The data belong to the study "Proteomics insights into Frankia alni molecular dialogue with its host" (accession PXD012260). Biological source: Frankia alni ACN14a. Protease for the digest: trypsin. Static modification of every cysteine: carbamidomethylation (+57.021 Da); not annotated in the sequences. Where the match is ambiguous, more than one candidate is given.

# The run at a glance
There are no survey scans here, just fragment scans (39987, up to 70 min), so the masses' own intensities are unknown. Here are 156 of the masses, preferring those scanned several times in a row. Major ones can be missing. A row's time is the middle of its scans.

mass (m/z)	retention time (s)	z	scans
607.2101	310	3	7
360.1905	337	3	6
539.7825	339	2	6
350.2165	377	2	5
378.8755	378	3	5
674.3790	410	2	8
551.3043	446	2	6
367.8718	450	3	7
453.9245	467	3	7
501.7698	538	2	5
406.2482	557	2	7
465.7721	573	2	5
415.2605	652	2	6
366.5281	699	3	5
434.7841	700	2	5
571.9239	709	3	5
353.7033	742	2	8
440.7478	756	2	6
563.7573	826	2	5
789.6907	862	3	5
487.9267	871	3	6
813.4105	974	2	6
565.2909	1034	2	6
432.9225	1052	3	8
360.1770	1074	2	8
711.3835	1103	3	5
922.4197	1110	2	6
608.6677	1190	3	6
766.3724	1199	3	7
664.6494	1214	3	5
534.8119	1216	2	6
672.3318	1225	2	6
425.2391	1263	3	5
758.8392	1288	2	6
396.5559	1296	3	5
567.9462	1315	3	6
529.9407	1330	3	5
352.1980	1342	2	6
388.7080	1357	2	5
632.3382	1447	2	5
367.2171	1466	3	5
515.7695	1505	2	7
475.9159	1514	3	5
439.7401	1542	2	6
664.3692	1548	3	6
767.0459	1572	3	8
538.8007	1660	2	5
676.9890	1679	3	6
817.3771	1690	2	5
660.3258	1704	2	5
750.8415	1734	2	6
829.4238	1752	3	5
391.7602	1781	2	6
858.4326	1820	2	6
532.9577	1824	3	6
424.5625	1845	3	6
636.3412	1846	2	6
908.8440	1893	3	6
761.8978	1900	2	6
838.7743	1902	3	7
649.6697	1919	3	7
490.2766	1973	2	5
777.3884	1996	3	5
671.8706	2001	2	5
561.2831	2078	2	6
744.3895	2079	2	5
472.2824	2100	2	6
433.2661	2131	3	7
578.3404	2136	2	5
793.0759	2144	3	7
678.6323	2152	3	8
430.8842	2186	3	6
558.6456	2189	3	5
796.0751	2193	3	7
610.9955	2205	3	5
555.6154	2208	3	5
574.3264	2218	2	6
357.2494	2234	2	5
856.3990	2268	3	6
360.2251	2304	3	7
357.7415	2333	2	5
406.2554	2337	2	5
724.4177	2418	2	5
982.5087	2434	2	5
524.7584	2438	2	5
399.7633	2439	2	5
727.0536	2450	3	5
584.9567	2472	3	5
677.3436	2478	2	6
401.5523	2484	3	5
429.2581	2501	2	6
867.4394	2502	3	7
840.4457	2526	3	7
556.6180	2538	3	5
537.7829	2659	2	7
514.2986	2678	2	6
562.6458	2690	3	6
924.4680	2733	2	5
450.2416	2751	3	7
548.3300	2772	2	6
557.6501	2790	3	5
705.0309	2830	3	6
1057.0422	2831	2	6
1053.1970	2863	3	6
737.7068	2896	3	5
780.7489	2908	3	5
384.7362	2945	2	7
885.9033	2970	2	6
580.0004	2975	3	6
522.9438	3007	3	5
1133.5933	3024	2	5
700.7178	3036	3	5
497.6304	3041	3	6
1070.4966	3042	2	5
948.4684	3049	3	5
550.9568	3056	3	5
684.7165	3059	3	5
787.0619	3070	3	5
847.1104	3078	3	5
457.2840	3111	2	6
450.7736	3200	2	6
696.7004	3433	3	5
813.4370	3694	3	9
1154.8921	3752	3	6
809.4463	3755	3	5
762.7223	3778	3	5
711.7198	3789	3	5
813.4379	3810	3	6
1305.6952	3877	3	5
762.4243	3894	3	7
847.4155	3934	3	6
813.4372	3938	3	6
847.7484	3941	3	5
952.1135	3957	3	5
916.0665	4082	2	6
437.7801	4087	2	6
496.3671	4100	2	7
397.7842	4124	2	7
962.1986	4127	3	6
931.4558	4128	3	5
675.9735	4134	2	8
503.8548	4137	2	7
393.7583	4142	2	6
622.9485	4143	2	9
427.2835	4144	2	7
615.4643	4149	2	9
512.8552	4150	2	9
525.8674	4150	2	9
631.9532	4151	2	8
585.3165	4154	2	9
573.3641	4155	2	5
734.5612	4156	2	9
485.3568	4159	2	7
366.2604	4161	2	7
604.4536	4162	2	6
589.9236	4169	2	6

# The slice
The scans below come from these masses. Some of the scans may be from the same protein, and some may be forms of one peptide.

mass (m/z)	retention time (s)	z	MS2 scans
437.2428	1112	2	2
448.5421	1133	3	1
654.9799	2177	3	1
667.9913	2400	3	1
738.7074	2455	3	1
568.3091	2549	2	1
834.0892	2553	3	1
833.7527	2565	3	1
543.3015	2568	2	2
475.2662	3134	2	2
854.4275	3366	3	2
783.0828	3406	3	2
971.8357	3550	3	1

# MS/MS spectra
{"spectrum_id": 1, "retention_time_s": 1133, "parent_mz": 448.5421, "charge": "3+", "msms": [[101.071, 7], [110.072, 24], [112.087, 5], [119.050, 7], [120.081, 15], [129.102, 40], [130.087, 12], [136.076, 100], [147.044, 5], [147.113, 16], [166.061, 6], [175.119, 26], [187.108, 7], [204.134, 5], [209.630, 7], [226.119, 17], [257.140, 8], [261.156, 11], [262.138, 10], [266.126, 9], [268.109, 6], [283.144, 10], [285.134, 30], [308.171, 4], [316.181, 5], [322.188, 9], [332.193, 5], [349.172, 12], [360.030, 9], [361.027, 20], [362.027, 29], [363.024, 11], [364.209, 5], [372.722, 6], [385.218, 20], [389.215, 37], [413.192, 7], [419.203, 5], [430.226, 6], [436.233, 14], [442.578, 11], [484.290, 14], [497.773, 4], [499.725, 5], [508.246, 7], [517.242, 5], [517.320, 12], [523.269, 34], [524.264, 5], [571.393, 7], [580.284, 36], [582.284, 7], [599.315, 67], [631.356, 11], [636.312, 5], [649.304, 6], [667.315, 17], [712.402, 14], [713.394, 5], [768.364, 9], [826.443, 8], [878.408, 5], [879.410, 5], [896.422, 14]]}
Call: YFHQTSGSNFR
Posterior probability: 0.99
From: 3-amino-5-hydroxybenzoic acid synthase (gdnA, Q0RS85)
Peak annotations:
* 101.071 = imm. Q
* 110.072 = imm. H
* 112.087 = imm. R-NH3
* 120.081 = imm. F
* 136.076 = imm. Y
* 175.119 = y_1
* 262.138 = y_4++
* 283.144 = a_2
* 322.188 = y_2
* 413.192 = internal FHQ
* 419.203 = y_3-NH3
* 436.233 = y_3
* 517.242 = y_9++
* 523.269 = y_4
* 580.284 = y_5
* 649.304 = y_6-H2O
* 667.315 = y_6
* 768.364 = y_7
* 878.408 = y_8-H2O
* 879.410 = y_8-H2O iso1
* 896.422 = y_8
Looks chimeric with: RIDVDLNKGAGGK, charge 3, m/z 448.25; its peaks: y_1 147.113, y_2 204.134, y_3 261.156, y_4 332.193, b_3 385.218, y_5 389.215, b_4 484.290, b_5 599.315, y_7 631.356, b_6 712.402, b_7 826.443

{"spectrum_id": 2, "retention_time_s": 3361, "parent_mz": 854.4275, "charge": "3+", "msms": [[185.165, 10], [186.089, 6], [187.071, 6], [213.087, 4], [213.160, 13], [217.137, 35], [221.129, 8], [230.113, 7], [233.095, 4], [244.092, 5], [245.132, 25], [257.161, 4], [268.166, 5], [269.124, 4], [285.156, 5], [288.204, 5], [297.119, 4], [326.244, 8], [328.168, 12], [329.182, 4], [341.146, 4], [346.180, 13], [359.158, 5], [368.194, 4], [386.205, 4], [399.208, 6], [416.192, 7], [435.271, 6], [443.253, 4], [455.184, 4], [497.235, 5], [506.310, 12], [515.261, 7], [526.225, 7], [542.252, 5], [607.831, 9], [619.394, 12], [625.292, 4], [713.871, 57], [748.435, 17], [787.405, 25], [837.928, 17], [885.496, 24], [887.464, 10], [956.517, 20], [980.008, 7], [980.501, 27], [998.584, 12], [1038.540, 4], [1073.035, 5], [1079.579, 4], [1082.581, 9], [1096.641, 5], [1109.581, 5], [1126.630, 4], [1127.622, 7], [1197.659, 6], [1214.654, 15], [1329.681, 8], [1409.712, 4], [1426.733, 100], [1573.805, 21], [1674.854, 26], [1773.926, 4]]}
Call: LMTAGEGGAVTFPDSELHEIAFLR
Posterior probability: 0.99
From: 3-amino-5-hydroxybenzoic acid synthase (gdnA, Q0RS85)
Peak annotations:
* 186.089 = internal GGA
* 187.071 = internal GE
* 213.087 = internal PD
* 217.137 = a_2
* 230.113 = internal TAG
* 233.095 = internal MT
* 244.092 = internal GEG
* 245.132 = b_2
* 285.156 = internal GGAV
* 288.204 = y_2
* 328.168 = b_3-H2O
* 329.182 = internal GAVT
* 346.180 = b_3
* 359.158 = internal TAGE
* 399.208 = b_4-H2O
* 435.271 = y_3
* 443.253 = y_7++
* 506.310 = y_4
* 607.831 = y_10++
* 619.394 = y_5
* 713.871 = y_12++
* 748.435 = y_6
* 787.405 = y_13++
* 837.928 = y_14++
* 885.496 = y_7
* 887.464 = y_15++
* 980.008 = y_18++
* 998.584 = y_8
* 1073.035 = y_20++
* 1127.622 = y_9
* 1214.654 = y_10
* 1329.681 = y_11
* 1409.712 = y_12-NH3
* 1426.733 = y_12
* 1573.805 = y_13
* 1674.854 = y_14
* 1773.926 = y_15

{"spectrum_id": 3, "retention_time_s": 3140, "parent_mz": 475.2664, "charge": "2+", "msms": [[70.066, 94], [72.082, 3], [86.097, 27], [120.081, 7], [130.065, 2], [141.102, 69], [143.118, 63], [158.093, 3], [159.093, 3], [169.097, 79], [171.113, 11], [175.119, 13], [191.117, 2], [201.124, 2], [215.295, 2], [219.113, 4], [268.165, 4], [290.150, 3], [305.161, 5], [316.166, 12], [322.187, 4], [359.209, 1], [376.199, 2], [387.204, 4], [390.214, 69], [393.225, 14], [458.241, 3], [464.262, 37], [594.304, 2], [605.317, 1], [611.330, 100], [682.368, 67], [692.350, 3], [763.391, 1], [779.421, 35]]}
Call: GLPAFAAFR
Posterior probability: 0.99
From: 3-amino-5-hydroxybenzoic acid synthase (gdnA, Q0RS85)
Peak annotations:
* 70.066 = imm. P
* 86.097 = imm. L/I
* 120.081 = imm. F
* 141.102 = internal PA-CO
* 143.118 = a_2
* 158.093 = y_1-NH3
* 169.097 = internal PA
* 171.113 = b_2
* 175.119 = y_1
* 191.117 = internal AF-CO
* 219.113 = internal AF
* 268.165 = b_3
* 290.150 = internal AFA
* 305.161 = y_2-NH3
* 316.166 = internal PAF
* 322.187 = y_2
* 376.199 = y_3-NH3
* 387.204 = internal PAFA
* 390.214 = y_7++
* 393.225 = y_3
* 458.241 = internal PAFAA
* 464.262 = y_4
* 594.304 = y_5-NH3
* 611.330 = y_5
* 682.368 = y_6
* 779.421 = y_7

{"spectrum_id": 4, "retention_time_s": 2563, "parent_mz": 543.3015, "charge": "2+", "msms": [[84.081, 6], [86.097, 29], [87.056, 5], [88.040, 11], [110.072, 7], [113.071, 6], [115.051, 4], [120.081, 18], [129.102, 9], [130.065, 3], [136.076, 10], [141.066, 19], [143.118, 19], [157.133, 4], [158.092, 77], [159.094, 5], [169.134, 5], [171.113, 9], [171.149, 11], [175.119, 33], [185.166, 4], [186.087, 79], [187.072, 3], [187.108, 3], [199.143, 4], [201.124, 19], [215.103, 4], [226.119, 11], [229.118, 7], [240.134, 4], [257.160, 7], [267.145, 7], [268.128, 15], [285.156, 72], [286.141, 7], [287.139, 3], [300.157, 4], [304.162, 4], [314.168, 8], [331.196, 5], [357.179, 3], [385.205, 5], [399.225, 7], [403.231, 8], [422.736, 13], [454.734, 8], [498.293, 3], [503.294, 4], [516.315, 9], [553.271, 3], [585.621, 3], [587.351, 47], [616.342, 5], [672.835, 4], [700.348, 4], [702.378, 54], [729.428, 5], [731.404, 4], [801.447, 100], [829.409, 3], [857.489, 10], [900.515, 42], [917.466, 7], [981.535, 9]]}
Call: NAVVDALVER
Posterior probability: 0.99
From: 3-amino-5-hydroxybenzoic acid synthase (gdnA, Q0RS85)
Peak annotations:
* 86.097 = imm. L/I
* 87.056 = a_1
* 88.040 = imm. D
* 143.118 = internal AV-CO
* 158.092 = a_2
* 159.094 = a_2 iso1
* 171.113 = internal AV
* 171.149 = internal VV-CO
* 175.119 = y_1
* 186.087 = b_2
* 187.072 = internal DA
* 187.108 = internal VD-CO
* 199.143 = internal VV
* 201.124 = internal VE-CO
* 215.103 = internal VD
* 229.118 = internal VE
* 257.160 = a_3
* 267.145 = b_3-H2O
* 268.128 = b_3-NH3
* 285.156 = b_3
* 286.141 = internal VDA
* 300.157 = internal DAL
* 304.162 = y_2
* 399.225 = internal VDAL
* 403.231 = y_3
* 516.315 = y_4
* 587.351 = y_5
* 702.378 = y_6
* 801.447 = y_7
* 900.515 = y_8

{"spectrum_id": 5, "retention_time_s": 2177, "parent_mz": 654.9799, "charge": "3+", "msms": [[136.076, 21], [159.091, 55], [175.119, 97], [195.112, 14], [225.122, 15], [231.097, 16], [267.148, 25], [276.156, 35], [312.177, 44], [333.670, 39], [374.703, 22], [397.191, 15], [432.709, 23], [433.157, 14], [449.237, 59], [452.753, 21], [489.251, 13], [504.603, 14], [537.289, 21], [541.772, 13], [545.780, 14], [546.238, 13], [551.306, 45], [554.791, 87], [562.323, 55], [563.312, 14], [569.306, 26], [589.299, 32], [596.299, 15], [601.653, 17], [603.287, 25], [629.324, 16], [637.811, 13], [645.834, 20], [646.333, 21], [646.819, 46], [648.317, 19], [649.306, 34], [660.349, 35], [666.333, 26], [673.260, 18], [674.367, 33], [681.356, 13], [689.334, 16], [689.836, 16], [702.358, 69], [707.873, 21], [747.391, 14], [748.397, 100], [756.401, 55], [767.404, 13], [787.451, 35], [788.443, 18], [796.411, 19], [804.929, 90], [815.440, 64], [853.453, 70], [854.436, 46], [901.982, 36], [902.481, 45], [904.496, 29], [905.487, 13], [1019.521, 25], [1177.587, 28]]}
Call: CPNTEALSADGVWLHHR
Posterior probability: 0.99
From: 3-amino-5-hydroxybenzoic acid synthase (gdnA, Q0RS85)
Peak annotations:
* 159.091 = imm. W
* 175.119 = y_1
* 225.122 = y_3++
* 312.177 = y_2
* 374.703 = y_5++
* 449.237 = y_3
* 452.753 = y_7++
* 545.780 = y_9++
* 562.323 = y_4
* 589.299 = y_10++
* 645.834 = y_11++
* 646.333 = y_11++ iso1
* 649.306 = p-NH3+++
* 673.260 = b_6
* 681.356 = y_12++
* 748.397 = y_5
* 796.411 = y_14++
* 904.496 = y_7
* 1019.521 = y_8
* 1177.587 = y_10

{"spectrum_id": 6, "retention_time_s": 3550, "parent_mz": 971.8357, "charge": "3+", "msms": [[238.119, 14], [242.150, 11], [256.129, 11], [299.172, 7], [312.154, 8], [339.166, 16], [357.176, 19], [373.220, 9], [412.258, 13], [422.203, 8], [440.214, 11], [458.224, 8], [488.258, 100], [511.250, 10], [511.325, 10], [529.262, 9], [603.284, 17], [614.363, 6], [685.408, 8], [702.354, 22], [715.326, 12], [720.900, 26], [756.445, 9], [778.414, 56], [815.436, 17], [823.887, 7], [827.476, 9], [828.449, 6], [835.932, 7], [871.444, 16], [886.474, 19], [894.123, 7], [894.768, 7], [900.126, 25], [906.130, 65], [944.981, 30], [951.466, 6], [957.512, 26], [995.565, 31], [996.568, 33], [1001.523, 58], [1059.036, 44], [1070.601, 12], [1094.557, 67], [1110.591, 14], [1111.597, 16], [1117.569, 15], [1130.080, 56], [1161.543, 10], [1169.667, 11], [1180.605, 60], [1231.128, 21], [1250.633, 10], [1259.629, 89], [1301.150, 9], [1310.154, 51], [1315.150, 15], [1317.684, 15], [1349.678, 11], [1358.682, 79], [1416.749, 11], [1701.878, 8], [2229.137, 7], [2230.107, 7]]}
Call: LGAVAVPVDVDLDTYCIDPAAAAAAVTPR picked at isotope +2
Posterior probability: 0.90
From: 3-amino-5-hydroxybenzoic acid synthase (gdnA, Q0RS85)
Peak annotations:
* 242.150 = b_3
* 299.172 = y_6-NH3++
* 373.220 = y_3
* 412.258 = b_5
* 511.325 = b_6
* 614.363 = y_6
* 756.445 = y_8
* 827.476 = y_9
* 995.565 = y_11
* 996.568 = y_11 iso1
* 1110.591 = y_12
* 1111.597 = y_12 iso1
* 1250.633 = y_24++

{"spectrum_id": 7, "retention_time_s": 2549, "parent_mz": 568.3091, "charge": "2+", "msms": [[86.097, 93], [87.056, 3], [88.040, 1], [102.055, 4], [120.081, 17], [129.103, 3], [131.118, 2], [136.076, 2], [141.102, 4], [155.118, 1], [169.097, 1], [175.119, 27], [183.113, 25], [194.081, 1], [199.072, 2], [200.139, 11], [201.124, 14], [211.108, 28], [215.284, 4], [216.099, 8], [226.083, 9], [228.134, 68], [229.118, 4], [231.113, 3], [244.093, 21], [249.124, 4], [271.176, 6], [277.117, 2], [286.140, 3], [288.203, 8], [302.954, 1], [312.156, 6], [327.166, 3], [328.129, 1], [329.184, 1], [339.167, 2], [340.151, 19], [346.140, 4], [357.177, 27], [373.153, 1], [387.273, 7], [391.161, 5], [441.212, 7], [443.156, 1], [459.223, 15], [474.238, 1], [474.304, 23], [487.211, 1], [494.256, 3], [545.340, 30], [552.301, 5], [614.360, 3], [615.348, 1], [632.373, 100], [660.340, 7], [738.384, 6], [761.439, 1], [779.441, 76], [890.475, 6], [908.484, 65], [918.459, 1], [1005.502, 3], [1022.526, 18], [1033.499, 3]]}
Call: LNEFSASVLR
Posterior probability: 0.99
From: 3-amino-5-hydroxybenzoic acid synthase (gdnA, Q0RS85)
Peak annotations:
* 86.097 = imm. L/I
* 87.056 = imm. N
* 102.055 = imm. E
* 120.081 = imm. F
* 175.119 = y_1
* 200.139 = a_2
* 211.108 = b_2-NH3
* 216.099 = internal NE-CO
* 226.083 = internal NE-H2O
* 228.134 = b_2
* 244.093 = internal NE
* 249.124 = internal EF-CO
* 271.176 = y_2-NH3
* 277.117 = internal EF
* 288.203 = y_2
* 329.184 = a_3
* 339.167 = b_3-H2O
* 340.151 = b_3-NH3
* 357.177 = b_3
* 373.153 = internal NEF-H2O
* 387.273 = y_3
* 391.161 = internal NEF
* 474.304 = y_4
* 545.340 = y_5
* 614.360 = y_6-H2O
* 615.348 = y_6-NH3
* 632.373 = y_6
* 779.441 = y_7
* 890.475 = y_8-H2O
* 908.484 = y_8
* 1005.502 = y_9-NH3
* 1022.526 = y_9

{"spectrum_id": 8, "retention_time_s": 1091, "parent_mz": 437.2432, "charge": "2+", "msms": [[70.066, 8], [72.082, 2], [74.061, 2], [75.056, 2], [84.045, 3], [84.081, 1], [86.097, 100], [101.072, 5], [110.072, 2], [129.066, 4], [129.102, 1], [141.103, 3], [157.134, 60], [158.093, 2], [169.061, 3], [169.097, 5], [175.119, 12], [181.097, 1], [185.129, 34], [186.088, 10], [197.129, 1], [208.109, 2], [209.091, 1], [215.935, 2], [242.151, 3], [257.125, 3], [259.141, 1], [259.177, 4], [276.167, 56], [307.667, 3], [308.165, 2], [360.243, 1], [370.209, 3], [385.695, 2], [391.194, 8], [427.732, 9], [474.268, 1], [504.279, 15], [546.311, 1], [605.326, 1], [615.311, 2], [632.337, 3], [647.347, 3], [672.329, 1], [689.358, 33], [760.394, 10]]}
Call: LAGQIDTR
Posterior probability: 0.99
From: 3-amino-5-hydroxybenzoic acid synthase (gdnA, Q0RS85)
Peak annotations:
* 74.061 = imm. T
* 84.045 = imm. Q-NH3
* 86.097 = imm. L/I
* 101.072 = imm. Q
* 129.066 = internal AG
* 157.134 = a_2
* 158.093 = y_1-NH3
* 175.119 = y_1
* 185.129 = b_2
* 186.088 = internal GQ
* 242.151 = b_3
* 257.125 = internal AGQ
* 259.141 = y_2-NH3
* 276.167 = y_2
* 307.667 = y_5-H2O++
* 370.209 = b_4
* 391.194 = y_3
* 504.279 = y_4
* 615.311 = y_5-NH3
* 632.337 = y_5
* 672.329 = y_6-NH3
* 689.358 = y_6
* 760.394 = y_7

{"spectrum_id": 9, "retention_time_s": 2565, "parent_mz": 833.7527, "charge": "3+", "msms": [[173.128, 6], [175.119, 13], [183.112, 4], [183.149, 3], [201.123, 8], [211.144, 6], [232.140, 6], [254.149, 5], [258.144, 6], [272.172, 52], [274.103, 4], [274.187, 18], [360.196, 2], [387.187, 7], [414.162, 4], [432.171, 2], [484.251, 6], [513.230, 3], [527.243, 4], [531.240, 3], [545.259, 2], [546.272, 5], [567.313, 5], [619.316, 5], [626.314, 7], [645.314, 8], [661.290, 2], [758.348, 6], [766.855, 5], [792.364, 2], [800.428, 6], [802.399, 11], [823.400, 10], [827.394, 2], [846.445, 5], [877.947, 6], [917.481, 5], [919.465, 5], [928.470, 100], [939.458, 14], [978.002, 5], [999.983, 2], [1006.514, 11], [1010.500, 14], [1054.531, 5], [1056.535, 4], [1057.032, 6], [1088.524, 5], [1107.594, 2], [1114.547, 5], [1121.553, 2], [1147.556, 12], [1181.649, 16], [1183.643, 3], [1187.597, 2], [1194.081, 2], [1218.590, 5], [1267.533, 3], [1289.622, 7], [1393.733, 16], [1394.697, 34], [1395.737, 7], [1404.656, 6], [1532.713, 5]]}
Call: LSADTGVPLIQDAAHAHGAQWQGR
Posterior probability: 0.99
From: 3-amino-5-hydroxybenzoic acid synthase (gdnA, Q0RS85)
Peak annotations:
* 173.128 = a_2
* 175.119 = y_1
* 183.112 = b_2-H2O
* 183.149 = internal PL-CO
* 201.123 = b_2
* 211.144 = internal PL
* 232.140 = y_2
* 254.149 = b_3-H2O
* 258.144 = internal TGV
* 274.103 = internal SAD
* 360.196 = y_3
* 387.187 = b_4
* 527.243 = b_6-H2O
* 545.259 = b_6
* 546.272 = y_4
* 567.313 = internal PLIQD
* 626.314 = b_7-H2O
* 645.314 = y_12++
* 758.348 = y_14-NH3++
* 766.855 = y_14++
* 802.399 = y_7
* 823.400 = y_15++
* 877.947 = b_18++
* 919.465 = y_17-H2O++
* 928.470 = y_17++
* 939.458 = y_8
* 978.002 = y_18++
* 1006.514 = y_19++
* 1010.500 = y_9
* 1057.032 = y_20++
* 1114.547 = y_21++
* 1147.556 = y_10
* 1218.590 = y_11
* 1289.622 = y_12
* 1404.656 = y_13
* 1532.713 = y_14

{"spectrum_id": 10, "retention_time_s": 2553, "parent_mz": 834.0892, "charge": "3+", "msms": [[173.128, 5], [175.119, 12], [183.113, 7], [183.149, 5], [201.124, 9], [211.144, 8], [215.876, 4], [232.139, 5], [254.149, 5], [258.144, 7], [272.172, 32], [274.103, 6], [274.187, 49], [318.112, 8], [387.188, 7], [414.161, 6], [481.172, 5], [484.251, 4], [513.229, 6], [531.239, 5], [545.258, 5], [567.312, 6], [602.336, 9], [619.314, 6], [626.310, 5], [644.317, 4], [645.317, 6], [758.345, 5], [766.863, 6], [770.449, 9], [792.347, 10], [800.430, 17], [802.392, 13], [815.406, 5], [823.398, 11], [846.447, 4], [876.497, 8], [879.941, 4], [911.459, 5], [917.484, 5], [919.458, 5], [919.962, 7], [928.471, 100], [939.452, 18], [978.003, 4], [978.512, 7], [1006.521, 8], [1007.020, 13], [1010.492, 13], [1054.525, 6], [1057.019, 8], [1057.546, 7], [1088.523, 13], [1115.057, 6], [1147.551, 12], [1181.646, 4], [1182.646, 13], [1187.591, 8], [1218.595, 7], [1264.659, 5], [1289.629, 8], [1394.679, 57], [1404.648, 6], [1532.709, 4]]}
Call: LSADTGVPLIQDAAHAHGAQWQGR picked at isotope +1
Posterior probability: 0.99
From: 3-amino-5-hydroxybenzoic acid synthase (gdnA, Q0RS85)
Peak annotations:
* 173.128 = a_2
* 175.119 = y_1
* 183.113 = b_2-H2O
* 183.149 = internal PL-CO
* 201.124 = b_2
* 211.144 = internal PL
* 232.139 = y_2
* 254.149 = b_3-H2O
* 258.144 = internal TGV
* 274.103 = internal SAD
* 387.188 = b_4
* 545.258 = b_6
* 567.312 = internal PLIQD
* 626.310 = b_7-H2O
* 644.317 = b_7
* 645.317 = y_12++
* 758.345 = y_14-NH3++
* 766.863 = y_14++
* 802.392 = y_7
* 823.398 = y_15++
* 879.941 = y_16++
* 919.458 = y_17-H2O++
* 919.962 = y_17-NH3++
* 928.471 = y_17++
* 939.452 = y_8
* 978.003 = y_18++
* 978.512 = y_18++ iso1
* 1006.521 = y_19++
* 1007.020 = y_19++ iso1
* 1010.492 = y_9
* 1147.551 = y_10
* 1218.595 = y_11
* 1264.659 = b_13-NH3
* 1289.629 = y_12
* 1404.648 = y_13
* 1532.709 = y_14

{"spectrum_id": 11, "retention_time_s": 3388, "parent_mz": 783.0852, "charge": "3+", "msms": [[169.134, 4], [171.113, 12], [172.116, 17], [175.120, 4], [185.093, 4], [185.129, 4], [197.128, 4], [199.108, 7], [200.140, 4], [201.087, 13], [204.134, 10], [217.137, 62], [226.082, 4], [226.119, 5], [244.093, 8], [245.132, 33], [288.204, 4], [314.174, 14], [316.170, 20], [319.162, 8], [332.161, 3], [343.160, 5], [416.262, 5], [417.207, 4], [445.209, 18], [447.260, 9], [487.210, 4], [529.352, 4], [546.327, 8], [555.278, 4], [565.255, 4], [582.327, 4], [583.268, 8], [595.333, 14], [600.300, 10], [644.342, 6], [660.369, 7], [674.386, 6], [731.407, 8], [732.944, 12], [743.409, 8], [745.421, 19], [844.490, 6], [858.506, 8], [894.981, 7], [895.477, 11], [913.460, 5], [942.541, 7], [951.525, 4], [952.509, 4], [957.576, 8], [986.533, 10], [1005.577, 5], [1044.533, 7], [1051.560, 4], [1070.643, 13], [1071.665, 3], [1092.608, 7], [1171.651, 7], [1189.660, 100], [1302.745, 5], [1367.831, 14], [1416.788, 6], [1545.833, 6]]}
Call: no confident match
A peptide near this m/z would explain some peaks: MLAEIGSVENIPSFIAQVKDGK, charge 3, m/z 782.75; its peaks: y_2 204.134, b_2 245.132, b_3 316.170, y_3 319.162, b_4 445.209, y_4 447.260, y_5 546.327, y_6 674.386, y_7 745.421, y_8 858.506, y_9 1005.577, y_10 1092.608, y_11 1189.660, y_12 1302.745, y_13 1416.788, y_14 1545.833

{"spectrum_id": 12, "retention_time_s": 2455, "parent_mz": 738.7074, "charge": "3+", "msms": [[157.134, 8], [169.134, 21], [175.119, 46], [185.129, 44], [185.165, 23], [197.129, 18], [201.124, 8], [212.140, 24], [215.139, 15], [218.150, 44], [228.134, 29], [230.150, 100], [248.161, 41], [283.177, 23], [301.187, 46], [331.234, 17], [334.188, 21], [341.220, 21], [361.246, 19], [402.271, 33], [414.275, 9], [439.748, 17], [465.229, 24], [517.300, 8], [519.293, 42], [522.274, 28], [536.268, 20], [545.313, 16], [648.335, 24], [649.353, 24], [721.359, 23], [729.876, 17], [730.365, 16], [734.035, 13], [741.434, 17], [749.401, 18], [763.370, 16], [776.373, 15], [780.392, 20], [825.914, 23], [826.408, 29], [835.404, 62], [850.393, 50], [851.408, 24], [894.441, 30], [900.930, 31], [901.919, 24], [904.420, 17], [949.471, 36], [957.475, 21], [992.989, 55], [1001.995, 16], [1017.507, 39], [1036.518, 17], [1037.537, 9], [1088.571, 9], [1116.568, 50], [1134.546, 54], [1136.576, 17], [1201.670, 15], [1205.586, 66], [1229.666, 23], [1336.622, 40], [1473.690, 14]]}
Call: TKAIMPVHMAGQVSDMDALAK
Posterior probability: 0.99
From: 3-amino-5-hydroxybenzoic acid synthase (gdnA, Q0RS85)
Peak annotations:
* 157.134 = internal AI-CO
* 169.134 = internal PV-CO
* 185.129 = internal AI
* 197.129 = internal PV
* 201.124 = y_2-NH3
* 212.140 = b_2-H2O
* 218.150 = y_2
* 228.134 = internal QV
* 230.150 = b_2
* 283.177 = b_3-H2O
* 301.187 = b_3
* 331.234 = y_3
* 334.188 = internal PVH
* 402.271 = y_4
* 414.275 = b_4
* 439.748 = b_8++
* 465.229 = internal MPVH
* 517.300 = y_5
* 536.268 = internal PVHMA
* 545.313 = b_5
* 648.335 = y_6
* 741.434 = b_7
* 763.370 = y_7
* 826.408 = y_16-H2O++
* 835.404 = y_16++
* 850.393 = y_8
* 900.930 = y_17++
* 949.471 = y_9
* 957.475 = y_18++
* 992.989 = y_19++
* 1134.546 = y_11
* 1205.586 = y_12
* 1336.622 = y_13
* 1473.690 = y_14
Looks chimeric with: FRDELEGGLVITK, charge 2, m/z 738.91; its peaks: y_2 248.161, y_3 361.246, b_8 904.420, b_9 1017.507, b_10 1116.568

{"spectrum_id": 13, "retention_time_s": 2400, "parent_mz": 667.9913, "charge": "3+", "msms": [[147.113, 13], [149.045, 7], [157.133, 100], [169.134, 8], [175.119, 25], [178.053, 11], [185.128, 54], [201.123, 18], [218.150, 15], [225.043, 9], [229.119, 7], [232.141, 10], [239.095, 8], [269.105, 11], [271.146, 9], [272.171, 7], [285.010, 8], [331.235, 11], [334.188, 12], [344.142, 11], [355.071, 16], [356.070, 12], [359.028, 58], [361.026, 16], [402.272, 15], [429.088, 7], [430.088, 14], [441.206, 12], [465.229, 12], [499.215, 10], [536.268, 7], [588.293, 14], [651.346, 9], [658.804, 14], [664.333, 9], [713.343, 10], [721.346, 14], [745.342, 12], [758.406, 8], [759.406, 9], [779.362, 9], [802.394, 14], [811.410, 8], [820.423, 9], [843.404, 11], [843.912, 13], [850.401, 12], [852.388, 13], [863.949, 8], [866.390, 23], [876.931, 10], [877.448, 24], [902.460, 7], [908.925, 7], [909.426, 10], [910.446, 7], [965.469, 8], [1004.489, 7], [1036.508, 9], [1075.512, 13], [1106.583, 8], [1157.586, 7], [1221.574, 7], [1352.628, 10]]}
Call: AIMPVHMAGQVSDM[Oxidation]DALAK picked at isotope +1
Posterior probability: 0.99
From: 3-amino-5-hydroxybenzoic acid synthase (gdnA, Q0RS85)
Peak annotations:
* 147.113 = y_1
* 157.133 = a_2
* 185.128 = b_2
* 201.123 = y_2-NH3
* 218.150 = y_2
* 331.235 = y_3
* 334.188 = internal PVH
* 402.272 = y_4
* 465.229 = internal MPVH
* 536.268 = internal PVHMA
* 664.333 = y_6
* 713.343 = y_14-CH4SO++
* 745.342 = y_14++
* 779.362 = y_7
* 802.394 = y_8-CH4SO
* 811.410 = y_16-CH4SO++
* 843.404 = y_16++
* 843.912 = y_16++ iso1
* 866.390 = y_8
* 908.925 = y_17++
* 909.426 = y_17++ iso1
* 965.469 = y_9
* 1036.508 = b_10
* 1075.512 = y_10-H2O
* 1157.586 = y_12-CH4SO
* 1221.574 = y_12
* 1352.628 = y_13

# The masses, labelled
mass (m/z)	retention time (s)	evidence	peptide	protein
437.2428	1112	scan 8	LAGQIDTR	gdnA
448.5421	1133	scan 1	YFHQTSGSNFR	gdnA
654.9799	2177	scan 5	CPNTEALSADGVWLHHR	gdnA
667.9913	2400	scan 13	AIMPVHMAGQVSDM[Oxidation]DALAK picked at isotope +1	gdnA
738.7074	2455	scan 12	TKAIMPVHMAGQVSDMDALAK	gdnA
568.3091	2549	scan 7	LNEFSASVLR	gdnA
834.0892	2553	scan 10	LSADTGVPLIQDAAHAHGAQWQGR picked at isotope +1	gdnA
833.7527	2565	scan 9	LSADTGVPLIQDAAHAHGAQWQGR	gdnA
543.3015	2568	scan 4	NAVVDALVER	gdnA
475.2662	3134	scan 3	GLPAFAAFR	gdnA
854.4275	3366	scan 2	LMTAGEGGAVTFPDSELHEIAFLR	gdnA
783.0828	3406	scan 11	unknown	-
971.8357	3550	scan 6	LGAVAVPVDVDLDTYCIDPAAAAAAVTPR picked at isotope +2	gdnA

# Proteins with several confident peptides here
- Scans 1, 2, 3, 4, 5, 6, 7, 8, 9, 10, 12 and 13: 11 peptides of 3-amino-5-hydroxybenzoic acid synthase (gdnA, Q0RS85). These scans cover residues 103-176, 194-217, 229-249, 255-262, 309-327 and 352-368 of its 391 residues.